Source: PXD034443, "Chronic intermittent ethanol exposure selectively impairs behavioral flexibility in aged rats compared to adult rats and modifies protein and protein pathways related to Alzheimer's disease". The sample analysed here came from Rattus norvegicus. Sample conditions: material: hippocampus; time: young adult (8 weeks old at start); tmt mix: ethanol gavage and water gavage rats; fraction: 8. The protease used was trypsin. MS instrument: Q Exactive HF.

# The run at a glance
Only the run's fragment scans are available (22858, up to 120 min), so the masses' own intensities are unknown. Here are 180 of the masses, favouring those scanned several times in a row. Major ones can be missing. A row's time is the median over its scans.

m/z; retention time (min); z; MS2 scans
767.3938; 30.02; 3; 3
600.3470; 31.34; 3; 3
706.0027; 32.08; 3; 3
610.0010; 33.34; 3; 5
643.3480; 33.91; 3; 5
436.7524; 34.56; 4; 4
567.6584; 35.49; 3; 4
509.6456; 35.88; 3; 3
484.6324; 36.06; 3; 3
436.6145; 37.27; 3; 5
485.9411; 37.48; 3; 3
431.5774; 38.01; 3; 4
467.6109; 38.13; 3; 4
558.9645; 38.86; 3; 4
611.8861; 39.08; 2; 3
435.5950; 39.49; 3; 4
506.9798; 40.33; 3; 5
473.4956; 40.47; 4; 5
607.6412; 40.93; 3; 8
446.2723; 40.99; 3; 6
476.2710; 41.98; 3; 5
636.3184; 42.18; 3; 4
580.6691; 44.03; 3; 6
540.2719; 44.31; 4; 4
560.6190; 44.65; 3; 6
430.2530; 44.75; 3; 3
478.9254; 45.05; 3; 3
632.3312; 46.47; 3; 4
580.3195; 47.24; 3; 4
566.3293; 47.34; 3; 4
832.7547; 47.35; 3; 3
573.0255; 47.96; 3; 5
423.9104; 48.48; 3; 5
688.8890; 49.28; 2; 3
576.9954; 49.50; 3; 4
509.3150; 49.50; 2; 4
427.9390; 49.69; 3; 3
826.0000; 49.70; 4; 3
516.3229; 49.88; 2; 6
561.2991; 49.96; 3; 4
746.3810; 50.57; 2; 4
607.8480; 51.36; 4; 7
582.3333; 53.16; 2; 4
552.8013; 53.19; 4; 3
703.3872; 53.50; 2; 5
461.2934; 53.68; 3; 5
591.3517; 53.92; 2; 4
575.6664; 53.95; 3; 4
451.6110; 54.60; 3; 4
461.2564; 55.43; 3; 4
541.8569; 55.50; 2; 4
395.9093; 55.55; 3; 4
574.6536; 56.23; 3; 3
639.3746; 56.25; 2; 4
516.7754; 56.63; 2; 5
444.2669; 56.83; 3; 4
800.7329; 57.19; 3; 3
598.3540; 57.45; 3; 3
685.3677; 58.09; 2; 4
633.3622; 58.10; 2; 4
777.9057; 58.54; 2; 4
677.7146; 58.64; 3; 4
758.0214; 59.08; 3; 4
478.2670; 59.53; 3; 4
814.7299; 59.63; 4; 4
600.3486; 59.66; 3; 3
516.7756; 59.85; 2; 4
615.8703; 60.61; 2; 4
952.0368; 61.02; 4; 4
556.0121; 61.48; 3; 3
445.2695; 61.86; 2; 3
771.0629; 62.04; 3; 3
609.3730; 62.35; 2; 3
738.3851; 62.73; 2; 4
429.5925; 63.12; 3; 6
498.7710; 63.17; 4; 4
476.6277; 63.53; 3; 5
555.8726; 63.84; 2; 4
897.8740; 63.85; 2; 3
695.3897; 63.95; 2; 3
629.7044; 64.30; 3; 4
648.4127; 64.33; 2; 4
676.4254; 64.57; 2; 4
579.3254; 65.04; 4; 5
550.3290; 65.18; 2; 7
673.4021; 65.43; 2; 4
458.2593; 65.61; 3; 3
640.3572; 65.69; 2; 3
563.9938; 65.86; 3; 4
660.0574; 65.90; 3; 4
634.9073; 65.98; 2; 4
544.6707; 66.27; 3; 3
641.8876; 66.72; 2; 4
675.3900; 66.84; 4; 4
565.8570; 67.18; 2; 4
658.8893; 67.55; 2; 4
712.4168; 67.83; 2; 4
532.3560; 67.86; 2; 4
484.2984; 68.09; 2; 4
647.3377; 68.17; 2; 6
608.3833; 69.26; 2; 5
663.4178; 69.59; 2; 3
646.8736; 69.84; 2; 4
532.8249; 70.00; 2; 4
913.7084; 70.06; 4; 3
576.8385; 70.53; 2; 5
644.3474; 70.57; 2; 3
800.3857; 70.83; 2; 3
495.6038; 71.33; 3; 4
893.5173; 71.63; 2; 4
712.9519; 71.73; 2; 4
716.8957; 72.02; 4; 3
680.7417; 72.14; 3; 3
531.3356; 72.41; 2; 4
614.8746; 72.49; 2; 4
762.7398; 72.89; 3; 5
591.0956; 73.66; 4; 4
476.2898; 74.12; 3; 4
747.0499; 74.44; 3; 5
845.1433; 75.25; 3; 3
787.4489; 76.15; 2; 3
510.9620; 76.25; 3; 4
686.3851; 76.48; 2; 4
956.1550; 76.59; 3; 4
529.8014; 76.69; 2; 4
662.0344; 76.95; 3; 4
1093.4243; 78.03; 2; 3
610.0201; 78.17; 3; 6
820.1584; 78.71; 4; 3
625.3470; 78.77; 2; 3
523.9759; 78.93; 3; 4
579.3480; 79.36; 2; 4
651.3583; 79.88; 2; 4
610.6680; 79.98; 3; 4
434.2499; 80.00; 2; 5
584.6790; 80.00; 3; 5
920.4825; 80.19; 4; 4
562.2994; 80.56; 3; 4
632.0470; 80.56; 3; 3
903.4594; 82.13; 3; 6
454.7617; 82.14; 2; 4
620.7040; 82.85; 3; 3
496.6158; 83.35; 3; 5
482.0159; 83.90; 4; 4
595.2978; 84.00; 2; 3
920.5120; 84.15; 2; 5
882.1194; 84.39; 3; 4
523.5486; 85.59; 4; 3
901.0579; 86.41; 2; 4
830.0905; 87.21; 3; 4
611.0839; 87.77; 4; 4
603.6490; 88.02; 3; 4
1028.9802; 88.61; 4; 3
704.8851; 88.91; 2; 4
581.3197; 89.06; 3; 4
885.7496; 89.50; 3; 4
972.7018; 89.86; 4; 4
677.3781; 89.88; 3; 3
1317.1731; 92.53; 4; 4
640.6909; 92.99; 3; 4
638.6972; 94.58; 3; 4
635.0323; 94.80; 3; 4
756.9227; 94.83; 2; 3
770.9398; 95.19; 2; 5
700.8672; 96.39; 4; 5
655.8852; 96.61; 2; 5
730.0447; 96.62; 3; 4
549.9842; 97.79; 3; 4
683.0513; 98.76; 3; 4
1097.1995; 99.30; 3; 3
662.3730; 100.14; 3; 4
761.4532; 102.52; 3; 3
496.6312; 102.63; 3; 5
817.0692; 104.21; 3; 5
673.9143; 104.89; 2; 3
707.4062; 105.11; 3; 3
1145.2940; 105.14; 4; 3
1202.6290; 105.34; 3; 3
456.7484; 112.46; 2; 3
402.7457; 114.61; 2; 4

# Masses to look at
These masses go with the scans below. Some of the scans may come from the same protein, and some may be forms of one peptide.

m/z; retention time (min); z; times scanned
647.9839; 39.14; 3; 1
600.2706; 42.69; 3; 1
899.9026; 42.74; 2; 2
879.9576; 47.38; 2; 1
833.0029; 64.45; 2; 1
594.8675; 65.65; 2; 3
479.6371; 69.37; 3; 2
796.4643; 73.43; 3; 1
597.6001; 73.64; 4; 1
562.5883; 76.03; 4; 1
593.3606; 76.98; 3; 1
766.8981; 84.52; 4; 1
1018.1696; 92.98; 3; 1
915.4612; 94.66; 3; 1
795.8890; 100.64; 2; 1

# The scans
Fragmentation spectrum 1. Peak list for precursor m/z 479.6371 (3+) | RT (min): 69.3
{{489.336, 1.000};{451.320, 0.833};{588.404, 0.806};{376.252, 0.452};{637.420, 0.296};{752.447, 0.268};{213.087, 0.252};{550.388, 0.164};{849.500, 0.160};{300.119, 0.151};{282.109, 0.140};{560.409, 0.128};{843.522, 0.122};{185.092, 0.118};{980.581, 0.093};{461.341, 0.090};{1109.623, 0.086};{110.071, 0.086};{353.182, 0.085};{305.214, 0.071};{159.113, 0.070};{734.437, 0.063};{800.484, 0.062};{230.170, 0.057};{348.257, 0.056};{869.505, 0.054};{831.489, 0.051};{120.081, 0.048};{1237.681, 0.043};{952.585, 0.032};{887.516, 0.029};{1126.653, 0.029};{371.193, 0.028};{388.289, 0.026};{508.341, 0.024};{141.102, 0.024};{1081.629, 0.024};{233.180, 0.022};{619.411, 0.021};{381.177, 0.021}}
Peptide: [+304.2071]-ALVPDSVK[+304.2071] (99%)
Marked peaks: 185.092 is internal PD-CO | 213.087 is internal PD | 282.109 is internal PDS-H2O | 300.119 is internal PDS | 305.214 is intact tag | 348.257 is a1+ | 376.252 is b1+ | 451.320 is y1+ | 461.341 is a2+ | 489.336 is b2+ | 550.388 is y2+ | 560.409 is a3+ | 588.404 is b3+ | 619.411 is y3-H2O+ | 637.420 is y3+ | 734.437 is y4-H2O+ | 752.447 is y4+ | 800.484 is b5+ | 831.489 is y5-H2O+ | 849.500 is y5+ | 869.505 is b6-H2O+ | 887.516 is b6+

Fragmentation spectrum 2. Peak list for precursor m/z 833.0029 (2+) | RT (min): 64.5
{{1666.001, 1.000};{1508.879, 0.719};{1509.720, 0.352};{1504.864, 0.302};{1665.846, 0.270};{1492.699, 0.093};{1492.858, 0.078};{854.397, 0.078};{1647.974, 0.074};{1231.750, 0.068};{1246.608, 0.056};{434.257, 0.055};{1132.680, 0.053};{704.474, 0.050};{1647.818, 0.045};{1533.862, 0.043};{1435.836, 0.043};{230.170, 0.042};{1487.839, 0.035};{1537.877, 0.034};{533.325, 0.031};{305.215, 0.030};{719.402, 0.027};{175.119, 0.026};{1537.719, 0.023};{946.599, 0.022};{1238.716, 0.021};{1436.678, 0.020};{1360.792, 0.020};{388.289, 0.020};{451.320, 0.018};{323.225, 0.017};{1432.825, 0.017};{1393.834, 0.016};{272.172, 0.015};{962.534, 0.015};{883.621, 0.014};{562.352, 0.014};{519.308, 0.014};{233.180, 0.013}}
Peptide: [+304.2071]-EVWLEK[+304.2071]PR (90%)
Marked peaks: 175.119 is y1+ | 272.172 is y2+ | 305.215 is intact tag | 434.257 is b1+ | 533.325 is b2+ | 704.474 is y3+ | 719.402 is b3+ | 946.599 is y5+ | 1132.680 is y6+ | 1231.750 is y7+ | 1393.834 is b6+

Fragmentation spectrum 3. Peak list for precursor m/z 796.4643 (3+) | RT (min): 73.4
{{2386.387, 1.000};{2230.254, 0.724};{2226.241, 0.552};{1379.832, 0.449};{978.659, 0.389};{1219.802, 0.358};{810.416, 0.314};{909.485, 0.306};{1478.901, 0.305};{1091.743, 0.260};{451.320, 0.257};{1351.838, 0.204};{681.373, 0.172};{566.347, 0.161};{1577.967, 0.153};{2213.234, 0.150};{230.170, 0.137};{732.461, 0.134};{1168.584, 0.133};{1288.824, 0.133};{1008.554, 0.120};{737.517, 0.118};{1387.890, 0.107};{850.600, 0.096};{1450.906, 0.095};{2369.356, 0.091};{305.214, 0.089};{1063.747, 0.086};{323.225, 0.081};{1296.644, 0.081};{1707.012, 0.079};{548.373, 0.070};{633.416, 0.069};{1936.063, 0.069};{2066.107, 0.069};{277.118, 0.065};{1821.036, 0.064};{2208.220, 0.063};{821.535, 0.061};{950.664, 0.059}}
Peptide: [+304.2071]-K[+304.2071]LQIQC[+57.0215]VVEDDK[+304.2071] (99%)
Marked peaks: 305.214 is intact tag | 451.320 is y1+ | 566.347 is y2+ | 681.373 is y3+ | 737.517 is b1+ | 810.416 is y4+ | 850.600 is b2+ | 909.485 is y5+ | 950.664 is a3+ | 978.659 is b3+ | 1008.554 is y6+ | 1063.747 is a4+ | 1091.743 is b4+ | 1168.584 is y7+ | 1219.802 is b5+ | 1296.644 is y8+ | 1351.838 is a6+ | 1379.832 is b6+ | 1450.906 is a7+ | 1478.901 is b7+ | 1577.967 is b8+ | 1707.012 is b9+

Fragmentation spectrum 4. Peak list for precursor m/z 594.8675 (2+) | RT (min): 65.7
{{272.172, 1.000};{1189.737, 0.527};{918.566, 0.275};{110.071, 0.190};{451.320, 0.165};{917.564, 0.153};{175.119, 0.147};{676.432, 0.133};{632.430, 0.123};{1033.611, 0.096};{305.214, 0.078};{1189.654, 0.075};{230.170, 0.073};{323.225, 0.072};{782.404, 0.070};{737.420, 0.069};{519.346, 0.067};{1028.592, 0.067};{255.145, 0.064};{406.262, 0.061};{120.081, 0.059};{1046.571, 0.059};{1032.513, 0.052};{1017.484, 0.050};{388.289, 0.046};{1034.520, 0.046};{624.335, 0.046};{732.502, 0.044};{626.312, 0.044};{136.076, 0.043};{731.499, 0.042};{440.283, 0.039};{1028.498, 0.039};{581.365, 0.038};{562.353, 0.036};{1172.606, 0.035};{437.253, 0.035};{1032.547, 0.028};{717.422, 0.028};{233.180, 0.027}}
Peptide: [+304.2071]-TLLVADPR (85%); another sequence or form (15%)
Marked peaks: 175.119 is y1+ | 255.145 is y2-NH3+ | 272.172 is y2+ | 305.214 is intact tag | 406.262 is b1+ | 519.346 is b2+ | 632.430 is b3+ | 731.499 is b4+ | 917.564 is b6+

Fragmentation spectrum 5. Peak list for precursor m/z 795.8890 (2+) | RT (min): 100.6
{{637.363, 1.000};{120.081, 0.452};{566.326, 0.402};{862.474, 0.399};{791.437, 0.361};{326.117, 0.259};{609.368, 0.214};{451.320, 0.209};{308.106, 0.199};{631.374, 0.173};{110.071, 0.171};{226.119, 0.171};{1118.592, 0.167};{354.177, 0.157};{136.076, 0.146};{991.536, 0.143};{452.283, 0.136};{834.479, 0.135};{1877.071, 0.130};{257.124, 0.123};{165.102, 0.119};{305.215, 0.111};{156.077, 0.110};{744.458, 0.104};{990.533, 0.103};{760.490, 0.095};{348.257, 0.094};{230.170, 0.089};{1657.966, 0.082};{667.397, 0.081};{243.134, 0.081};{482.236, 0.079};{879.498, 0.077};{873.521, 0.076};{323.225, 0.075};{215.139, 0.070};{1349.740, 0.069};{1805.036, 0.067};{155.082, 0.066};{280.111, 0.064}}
Peptide: [+304.2071]-FNAPGAQQFC[+57.0215]F (99%)
Marked peaks: 120.081 is imm. F | 155.082 is internal PG | 226.119 is internal APG | 257.124 is internal QQ | 305.215 is intact tag | 308.106 is y2-H2O+ | 326.117 is y2+ | 354.177 is internal PGAQ | 452.283 is b1+ | 482.236 is internal PGAQQ | 566.326 is b2+ | 609.368 is a3+ | 637.363 is b3+ | 791.437 is b5+ | 834.479 is a6+ | 862.474 is b6+ | 990.533 is b7+ | 1118.592 is b8+

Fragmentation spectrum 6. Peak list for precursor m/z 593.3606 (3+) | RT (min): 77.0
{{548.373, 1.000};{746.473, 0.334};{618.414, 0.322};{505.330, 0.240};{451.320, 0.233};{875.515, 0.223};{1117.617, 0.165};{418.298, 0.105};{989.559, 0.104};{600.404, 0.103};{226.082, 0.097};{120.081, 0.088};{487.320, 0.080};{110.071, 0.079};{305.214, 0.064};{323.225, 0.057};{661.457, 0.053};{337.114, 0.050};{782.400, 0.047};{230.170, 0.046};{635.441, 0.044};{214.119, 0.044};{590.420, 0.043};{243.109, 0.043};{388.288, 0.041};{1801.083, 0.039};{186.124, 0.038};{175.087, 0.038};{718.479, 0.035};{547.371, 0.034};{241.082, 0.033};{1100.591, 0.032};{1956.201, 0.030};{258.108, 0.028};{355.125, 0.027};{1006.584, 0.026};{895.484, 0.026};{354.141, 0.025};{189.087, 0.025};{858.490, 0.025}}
Peptide: [+304.2071]-LSLQENQLPK[+304.2071] (99%)
Marked peaks: 243.109 is internal NQ | 258.108 is internal QE | 305.214 is intact tag | 418.298 is b1+ | 451.320 is y1+ | 487.320 is b2-H2O+ | 505.330 is b2+ | 548.373 is y2+ | 590.420 is a3+ | 600.404 is b3-H2O+ | 618.414 is b3+ | 661.457 is y3+ | 718.479 is a4+ | 746.473 is b4+ | 858.490 is b5-NH3+ | 875.515 is b5+ | 989.559 is b6+ | 1100.591 is b7-NH3+ | 1117.617 is b7+

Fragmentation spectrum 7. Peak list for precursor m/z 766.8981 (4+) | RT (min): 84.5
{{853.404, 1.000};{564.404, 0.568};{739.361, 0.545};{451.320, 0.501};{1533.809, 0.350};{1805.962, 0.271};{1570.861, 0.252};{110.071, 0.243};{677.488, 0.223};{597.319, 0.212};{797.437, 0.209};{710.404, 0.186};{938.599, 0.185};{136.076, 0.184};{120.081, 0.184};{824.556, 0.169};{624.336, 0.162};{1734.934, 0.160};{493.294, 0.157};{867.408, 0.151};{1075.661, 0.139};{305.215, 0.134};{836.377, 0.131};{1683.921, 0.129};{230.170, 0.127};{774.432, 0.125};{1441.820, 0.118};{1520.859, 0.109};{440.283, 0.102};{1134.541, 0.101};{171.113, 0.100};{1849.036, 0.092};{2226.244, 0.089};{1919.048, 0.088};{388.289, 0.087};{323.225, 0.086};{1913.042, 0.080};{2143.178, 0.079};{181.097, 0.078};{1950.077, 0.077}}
Peptide: [+304.2071]-STMDNPTTTQYANLM[+15.9949]HNFILK[+304.2071] (99%)
Marked peaks: 110.071 is imm. H | 120.081 is imm. F | 136.076 is imm. Y | 305.215 is intact tag | 451.320 is y1+ | 493.294 is b2+ | 564.404 is y2+ | 624.336 is b3+ | 677.488 is y3+ | 739.361 is b4+ | 824.556 is y4+ | 836.377 is b5-NH3+ | 853.404 is b5+ | 938.599 is y5+ | 1075.661 is y6+ | 1134.541 is b8-H2O+ | 1520.859 is y10+ | 1683.921 is y11+ | 1849.036 is y13-CH4SO+ | 1913.042 is y13+ | 1950.077 is y14-CH4SO+

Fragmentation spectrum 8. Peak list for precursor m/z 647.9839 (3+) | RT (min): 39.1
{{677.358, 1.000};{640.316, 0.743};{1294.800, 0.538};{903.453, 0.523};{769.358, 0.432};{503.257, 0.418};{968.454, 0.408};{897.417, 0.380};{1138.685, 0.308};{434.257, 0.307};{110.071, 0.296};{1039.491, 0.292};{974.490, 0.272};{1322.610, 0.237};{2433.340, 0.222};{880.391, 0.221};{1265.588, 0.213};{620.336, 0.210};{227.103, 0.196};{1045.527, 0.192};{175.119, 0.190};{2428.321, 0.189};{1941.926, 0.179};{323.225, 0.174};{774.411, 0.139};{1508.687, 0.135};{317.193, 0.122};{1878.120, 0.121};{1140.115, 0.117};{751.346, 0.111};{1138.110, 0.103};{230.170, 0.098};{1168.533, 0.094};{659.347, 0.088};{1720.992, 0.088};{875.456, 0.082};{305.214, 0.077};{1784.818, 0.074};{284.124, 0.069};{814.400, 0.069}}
Peptide: [+304.2071]-EWGPEAAQEHGEAAR (99%)
Marked peaks: 110.071 is imm. H | 175.119 is y1+ | 227.103 is internal PE | 284.124 is internal GPE | 305.214 is intact tag | 317.193 is y3+ | 434.257 is b1+ | 503.257 is y5+ | 620.336 is b2+ | 640.316 is y6+ | 659.347 is b3-H2O+ | 677.358 is b3+ | 751.346 is y7-H2O+ | 769.358 is y7+ | 774.411 is b4+ | 875.456 is a5+ | 880.391 is y8-NH3+ | 897.417 is y8+ | 903.453 is b5+ | 968.454 is y9+ | 974.490 is b6+ | 1039.491 is y10+ | 1045.527 is b7+ | 1168.533 is y11+ | 1265.588 is y12+ | 1322.610 is y13+ | 1508.687 is y14+ | 1941.926 is precursor+

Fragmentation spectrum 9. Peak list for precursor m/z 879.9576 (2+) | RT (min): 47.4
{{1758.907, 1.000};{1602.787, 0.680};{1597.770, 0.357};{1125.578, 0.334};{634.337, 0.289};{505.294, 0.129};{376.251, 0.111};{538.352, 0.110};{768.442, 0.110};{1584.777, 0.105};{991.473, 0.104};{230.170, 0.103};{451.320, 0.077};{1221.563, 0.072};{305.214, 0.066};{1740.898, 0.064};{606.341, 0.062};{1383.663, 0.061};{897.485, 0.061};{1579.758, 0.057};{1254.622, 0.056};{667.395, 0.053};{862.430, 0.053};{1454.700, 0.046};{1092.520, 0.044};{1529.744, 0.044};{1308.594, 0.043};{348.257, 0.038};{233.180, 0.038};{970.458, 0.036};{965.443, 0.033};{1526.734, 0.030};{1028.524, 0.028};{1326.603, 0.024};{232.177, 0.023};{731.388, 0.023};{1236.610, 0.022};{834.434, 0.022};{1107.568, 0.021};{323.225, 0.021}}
Peptide: [+304.2071]-AEEPMETESK[+304.2071] (99%)
Marked peaks: 305.214 is intact tag | 348.257 is a1+ | 376.251 is b1+ | 451.320 is y1+ | 505.294 is b2+ | 538.352 is y2+ | 606.341 is a3+ | 634.337 is b3+ | 667.395 is y3+ | 731.388 is b4+ | 768.442 is y4+ | 834.434 is a5+ | 862.430 is b5+ | 897.485 is y5+ | 991.473 is b6+ | 1028.524 is y6+ | 1092.520 is b7+ | 1107.568 is y7-H2O+ | 1125.578 is y7+ | 1221.563 is b8+ | 1236.610 is y8-H2O+ | 1254.622 is y8+ | 1308.594 is b9+ | 1383.663 is y9+ | 1758.907 is precursor+

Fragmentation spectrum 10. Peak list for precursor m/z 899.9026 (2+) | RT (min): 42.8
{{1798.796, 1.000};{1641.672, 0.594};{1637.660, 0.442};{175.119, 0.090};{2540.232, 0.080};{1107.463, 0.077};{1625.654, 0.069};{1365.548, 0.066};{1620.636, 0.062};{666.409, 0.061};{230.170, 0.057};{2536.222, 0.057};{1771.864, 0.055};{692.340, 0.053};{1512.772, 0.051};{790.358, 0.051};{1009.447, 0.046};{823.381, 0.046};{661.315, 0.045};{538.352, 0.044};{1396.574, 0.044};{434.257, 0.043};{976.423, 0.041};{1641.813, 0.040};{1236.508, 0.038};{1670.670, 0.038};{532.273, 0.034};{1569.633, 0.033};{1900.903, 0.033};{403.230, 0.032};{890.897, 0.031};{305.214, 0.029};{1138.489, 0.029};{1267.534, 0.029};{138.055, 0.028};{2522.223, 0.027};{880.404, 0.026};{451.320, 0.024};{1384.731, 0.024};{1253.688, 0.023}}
Peptide: [+304.2071]-EEEMGEEEEVER (99%)
Marked peaks: 175.119 is y1+ | 305.214 is intact tag | 403.230 is y3+ | 434.257 is b1+ | 532.273 is y4+ | 661.315 is y5+ | 692.340 is b3+ | 790.358 is y6+ | 823.381 is b4+ | 880.404 is b5+ | 890.897 is precursor-H2O++ | 976.423 is y8+ | 1009.447 is b6+ | 1107.463 is y9+ | 1138.489 is b7+ | 1236.508 is y10+ | 1267.534 is b8+ | 1365.548 is y11+ | 1396.574 is b9+ | 1798.796 is precursor+

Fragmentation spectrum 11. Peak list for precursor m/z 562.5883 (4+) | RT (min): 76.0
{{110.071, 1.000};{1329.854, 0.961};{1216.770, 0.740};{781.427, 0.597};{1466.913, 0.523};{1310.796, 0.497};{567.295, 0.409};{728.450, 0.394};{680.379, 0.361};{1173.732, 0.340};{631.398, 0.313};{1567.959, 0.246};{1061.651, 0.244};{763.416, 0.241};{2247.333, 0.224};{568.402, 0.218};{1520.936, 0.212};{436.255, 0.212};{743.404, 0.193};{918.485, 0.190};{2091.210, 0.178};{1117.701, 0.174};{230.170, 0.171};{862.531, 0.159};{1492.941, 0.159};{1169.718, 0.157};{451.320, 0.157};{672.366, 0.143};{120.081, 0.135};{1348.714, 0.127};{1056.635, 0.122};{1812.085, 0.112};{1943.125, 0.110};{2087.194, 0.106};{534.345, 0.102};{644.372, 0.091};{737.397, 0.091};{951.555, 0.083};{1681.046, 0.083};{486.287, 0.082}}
Peptide: [+304.2071]-MMLTHLVVRPGLGSK[+304.2071] (99%)
Marked peaks: 110.071 is imm. H | 436.255 is b1+ | 451.320 is y1+ | 567.295 is b2+ | 680.379 is b3+ | 763.416 is b4-H2O+ | 781.427 is b4+ | 862.531 is y6+ | 918.485 is b5+ | 1117.701 is y8+ | 1216.770 is y9+ | 1329.854 is y10+ | 1466.913 is y11+ | 1567.959 is y12+ | 1681.046 is y13+ | 1812.085 is y14+ | 2247.333 is precursor+

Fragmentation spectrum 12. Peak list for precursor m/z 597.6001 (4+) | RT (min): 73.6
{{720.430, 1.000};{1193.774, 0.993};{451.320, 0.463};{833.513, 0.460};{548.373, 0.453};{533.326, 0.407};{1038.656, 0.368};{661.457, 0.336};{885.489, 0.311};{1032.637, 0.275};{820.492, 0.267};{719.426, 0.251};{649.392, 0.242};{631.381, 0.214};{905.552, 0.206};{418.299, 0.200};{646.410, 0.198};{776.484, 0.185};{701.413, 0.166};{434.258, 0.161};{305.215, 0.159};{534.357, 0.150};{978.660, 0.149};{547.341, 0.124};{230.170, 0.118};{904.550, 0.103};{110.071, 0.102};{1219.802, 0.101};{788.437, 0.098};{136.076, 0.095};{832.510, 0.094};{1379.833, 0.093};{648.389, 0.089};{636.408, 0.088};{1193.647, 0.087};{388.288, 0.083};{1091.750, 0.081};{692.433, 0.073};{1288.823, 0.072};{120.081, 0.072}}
The same neutral mass as scan 3, at another charge and at about the same time. The peaks in common include that scan's b3+, b4+, b5+, b6+ and y1+.
Peptide: [+304.2071]-K[+304.2071]LQIQC[+57.0215]VVEDDK[+304.2071] (85%); [+304.2071]-LK[+304.2071]QIQC[+57.0215]VVEDDK[+304.2071] (5%)
Marked peaks, taking the likeliest candidate: 305.215 is intact tag | 451.320 is y1+ | 978.660 is b3+ | 1091.750 is b4+ | 1219.802 is b5+ | 1379.833 is b6+

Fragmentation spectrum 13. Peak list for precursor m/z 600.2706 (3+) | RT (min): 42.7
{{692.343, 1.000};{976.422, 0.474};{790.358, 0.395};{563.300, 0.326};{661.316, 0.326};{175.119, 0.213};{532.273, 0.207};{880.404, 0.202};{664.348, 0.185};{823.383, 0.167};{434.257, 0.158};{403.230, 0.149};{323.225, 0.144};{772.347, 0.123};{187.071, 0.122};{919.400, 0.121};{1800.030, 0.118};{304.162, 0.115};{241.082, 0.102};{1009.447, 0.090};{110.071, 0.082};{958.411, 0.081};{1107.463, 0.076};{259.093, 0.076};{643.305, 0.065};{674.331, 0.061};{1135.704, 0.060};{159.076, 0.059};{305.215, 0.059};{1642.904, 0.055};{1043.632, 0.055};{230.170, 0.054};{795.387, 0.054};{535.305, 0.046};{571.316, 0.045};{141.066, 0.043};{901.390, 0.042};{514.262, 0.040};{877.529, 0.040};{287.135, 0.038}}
The same neutral mass as scan 10, at another charge and at about the same time. The peaks in common include that scan's b6+, y1+, y3+, y4+, y5+, y6+, y8+ and y9+.
Peptide: [+304.2071]-EEEMGEEEEVER (99%)
Marked peaks: 159.076 is internal GE-CO | 175.119 is y1+ | 187.071 is internal GE | 241.082 is internal EE-H2O | 259.093 is internal EE | 287.135 is y2-NH3+ | 304.162 is y2+ | 305.215 is intact tag | 403.230 is y3+ | 434.257 is b1+ | 514.262 is y4-H2O+ | 532.273 is y4+ | 535.305 is a2+ | 563.300 is b2+ | 643.305 is y5-H2O+ | 661.316 is y5+ | 664.348 is a3+ | 674.331 is b3-H2O+ | 692.343 is b3+ | 772.347 is y6-H2O+ | 790.358 is y6+ | 795.387 is a4+ | 823.383 is b4+ | 880.404 is b5+ | 901.390 is y7-H2O+ | 919.400 is y7+ | 958.411 is y8-H2O+ | 976.422 is y8+ | 1009.447 is b6+ | 1107.463 is y9+

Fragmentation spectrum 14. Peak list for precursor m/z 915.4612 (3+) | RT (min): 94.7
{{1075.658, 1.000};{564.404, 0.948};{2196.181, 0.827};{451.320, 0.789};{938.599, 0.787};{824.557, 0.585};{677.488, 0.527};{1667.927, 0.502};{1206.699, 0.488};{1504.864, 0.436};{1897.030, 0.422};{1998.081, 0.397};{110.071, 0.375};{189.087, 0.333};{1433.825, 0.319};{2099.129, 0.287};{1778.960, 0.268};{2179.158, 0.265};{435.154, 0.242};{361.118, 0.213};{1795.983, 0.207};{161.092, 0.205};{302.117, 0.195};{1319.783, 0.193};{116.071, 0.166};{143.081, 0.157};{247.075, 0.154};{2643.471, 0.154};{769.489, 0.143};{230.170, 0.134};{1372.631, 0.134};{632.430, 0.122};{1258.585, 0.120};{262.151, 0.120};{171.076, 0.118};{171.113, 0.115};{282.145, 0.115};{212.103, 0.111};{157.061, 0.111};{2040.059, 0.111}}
Compared with scan 7, the neutral mass is about 320.20 Da lighter. The peaks in common include scan 7's y1+, y2+, y3+, y4+, y5+ and y6+.
Peptide: STMDNPTTTQYANLMHNFILK[+304.2071] (99%)
Marked peaks: 110.071 is imm. H | 161.092 is a2+ | 171.076 is b2-H2O+ | 189.087 is b2+ | 212.103 is internal NP | 247.075 is internal MD | 302.117 is b3-H2O+ | 361.118 is internal MDN | 435.154 is b4+ | 451.320 is y1+ | 564.404 is y2+ | 677.488 is y3+ | 824.557 is y4+ | 938.599 is y5+ | 1075.658 is y6+ | 1206.699 is y7+ | 1319.783 is y8+ | 1433.825 is y9+ | 1504.864 is y10+ | 1667.927 is y11+ | 1778.960 is y12-NH3+ | 1795.983 is y12+ | 1897.030 is y13+ | 1998.081 is y14+ | 2099.129 is y15+ | 2179.158 is y16-NH3+ | 2196.181 is y16+

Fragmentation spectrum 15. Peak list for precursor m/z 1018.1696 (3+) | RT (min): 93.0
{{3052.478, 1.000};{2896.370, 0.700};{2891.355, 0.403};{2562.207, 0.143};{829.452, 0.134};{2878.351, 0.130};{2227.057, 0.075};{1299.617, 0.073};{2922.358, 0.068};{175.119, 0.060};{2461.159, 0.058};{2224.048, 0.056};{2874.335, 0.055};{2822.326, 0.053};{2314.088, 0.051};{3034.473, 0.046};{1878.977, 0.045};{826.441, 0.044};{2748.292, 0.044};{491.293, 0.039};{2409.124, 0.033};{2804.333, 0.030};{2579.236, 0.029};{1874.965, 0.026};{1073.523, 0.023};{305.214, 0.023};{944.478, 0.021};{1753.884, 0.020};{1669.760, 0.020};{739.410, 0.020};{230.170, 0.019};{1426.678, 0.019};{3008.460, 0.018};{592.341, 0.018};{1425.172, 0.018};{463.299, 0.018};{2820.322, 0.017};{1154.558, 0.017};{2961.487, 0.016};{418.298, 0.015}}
Peptide: [+304.2071]-WTFSPAC[+57.0215]LVAC[+57.0215]RPEEDANLGVAER (99%)
Marked peaks: 175.119 is y1+ | 305.214 is intact tag | 463.299 is a1+ | 491.293 is b1+ | 592.341 is b2+ | 739.410 is b3+ | 826.441 is b4+ | 829.452 is y8+ | 944.478 is y9+ | 1073.523 is y10+ | 1154.558 is b7+ | 1299.617 is y12+ | 1669.760 is y15-NH3+ | 1753.884 is b12+ | 2224.048 is b16+ | 2227.057 is y20+ | 2314.088 is y21+ | 2409.124 is b18+ | 2461.159 is y22+ | 2562.207 is y23+ | 2579.236 is b20+ | 3052.478 is precursor+

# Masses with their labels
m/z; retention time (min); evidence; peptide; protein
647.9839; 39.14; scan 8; [+304.2071]-EWGPEAAQEHGEAAR; Lmtk3
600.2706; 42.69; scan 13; [+304.2071]-EEEMGEEEEVER; Chd4
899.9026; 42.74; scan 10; [+304.2071]-EEEMGEEEEVER; Chd4
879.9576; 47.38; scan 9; [+304.2071]-AEEPMETESK[+304.2071]; Chd4
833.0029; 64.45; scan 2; [+304.2071]-EVWLEK[+304.2071]PR; Eef1d
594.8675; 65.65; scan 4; [+304.2071]-TLLVADPR; Rps16
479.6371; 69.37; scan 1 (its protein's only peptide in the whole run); [+304.2071]-ALVPDSVK[+304.2071]; Eny2 (rests on one peptide)
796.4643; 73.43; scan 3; [+304.2071]-K[+304.2071]LQIQC[+57.0215]VVEDDK[+304.2071]; Eef1d (or a close relative)
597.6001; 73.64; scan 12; [+304.2071]-K[+304.2071]LQIQC[+57.0215]VVEDDK[+304.2071]; Eef1d (or a close relative)
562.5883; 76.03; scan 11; [+304.2071]-MMLTHLVVRPGLGSK[+304.2071]; Chd4
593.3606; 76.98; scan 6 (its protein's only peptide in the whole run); [+304.2071]-LSLQENQLPK[+304.2071]; Plekha1 (rests on one peptide)
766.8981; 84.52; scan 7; [+304.2071]-STMDNPTTTQYANLM[+15.9949]HNFILK[+304.2071]; Dynlrb1
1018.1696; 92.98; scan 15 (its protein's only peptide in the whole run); [+304.2071]-WTFSPAC[+57.0215]LVAC[+57.0215]RPEEDANLGVAER; Mib2 (rests on one peptide)
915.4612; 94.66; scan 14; STMDNPTTTQYANLMHNFILK[+304.2071]; Dynlrb1
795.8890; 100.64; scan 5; [+304.2071]-FNAPGAQQFC[+57.0215]F; Chd4

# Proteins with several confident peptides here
- Scans 2, 3 and 12: 2 peptides of Elongation factor 1-delta (Eef1d, A0A8I6GJH3). These scans cover residues 240-247 and 636-647 of its 675 residues. 1 of the peptides could also come from a close relative.
- Scans 5, 9, 10, 11 and 13: 4 peptides of Chromodomain-helicase-DNA-binding protein 4 (Chd4, E9PU01). These scans cover residues 1112-1122, 1192-1206, 1289-1300 and 1643-1652 of its 1928 residues.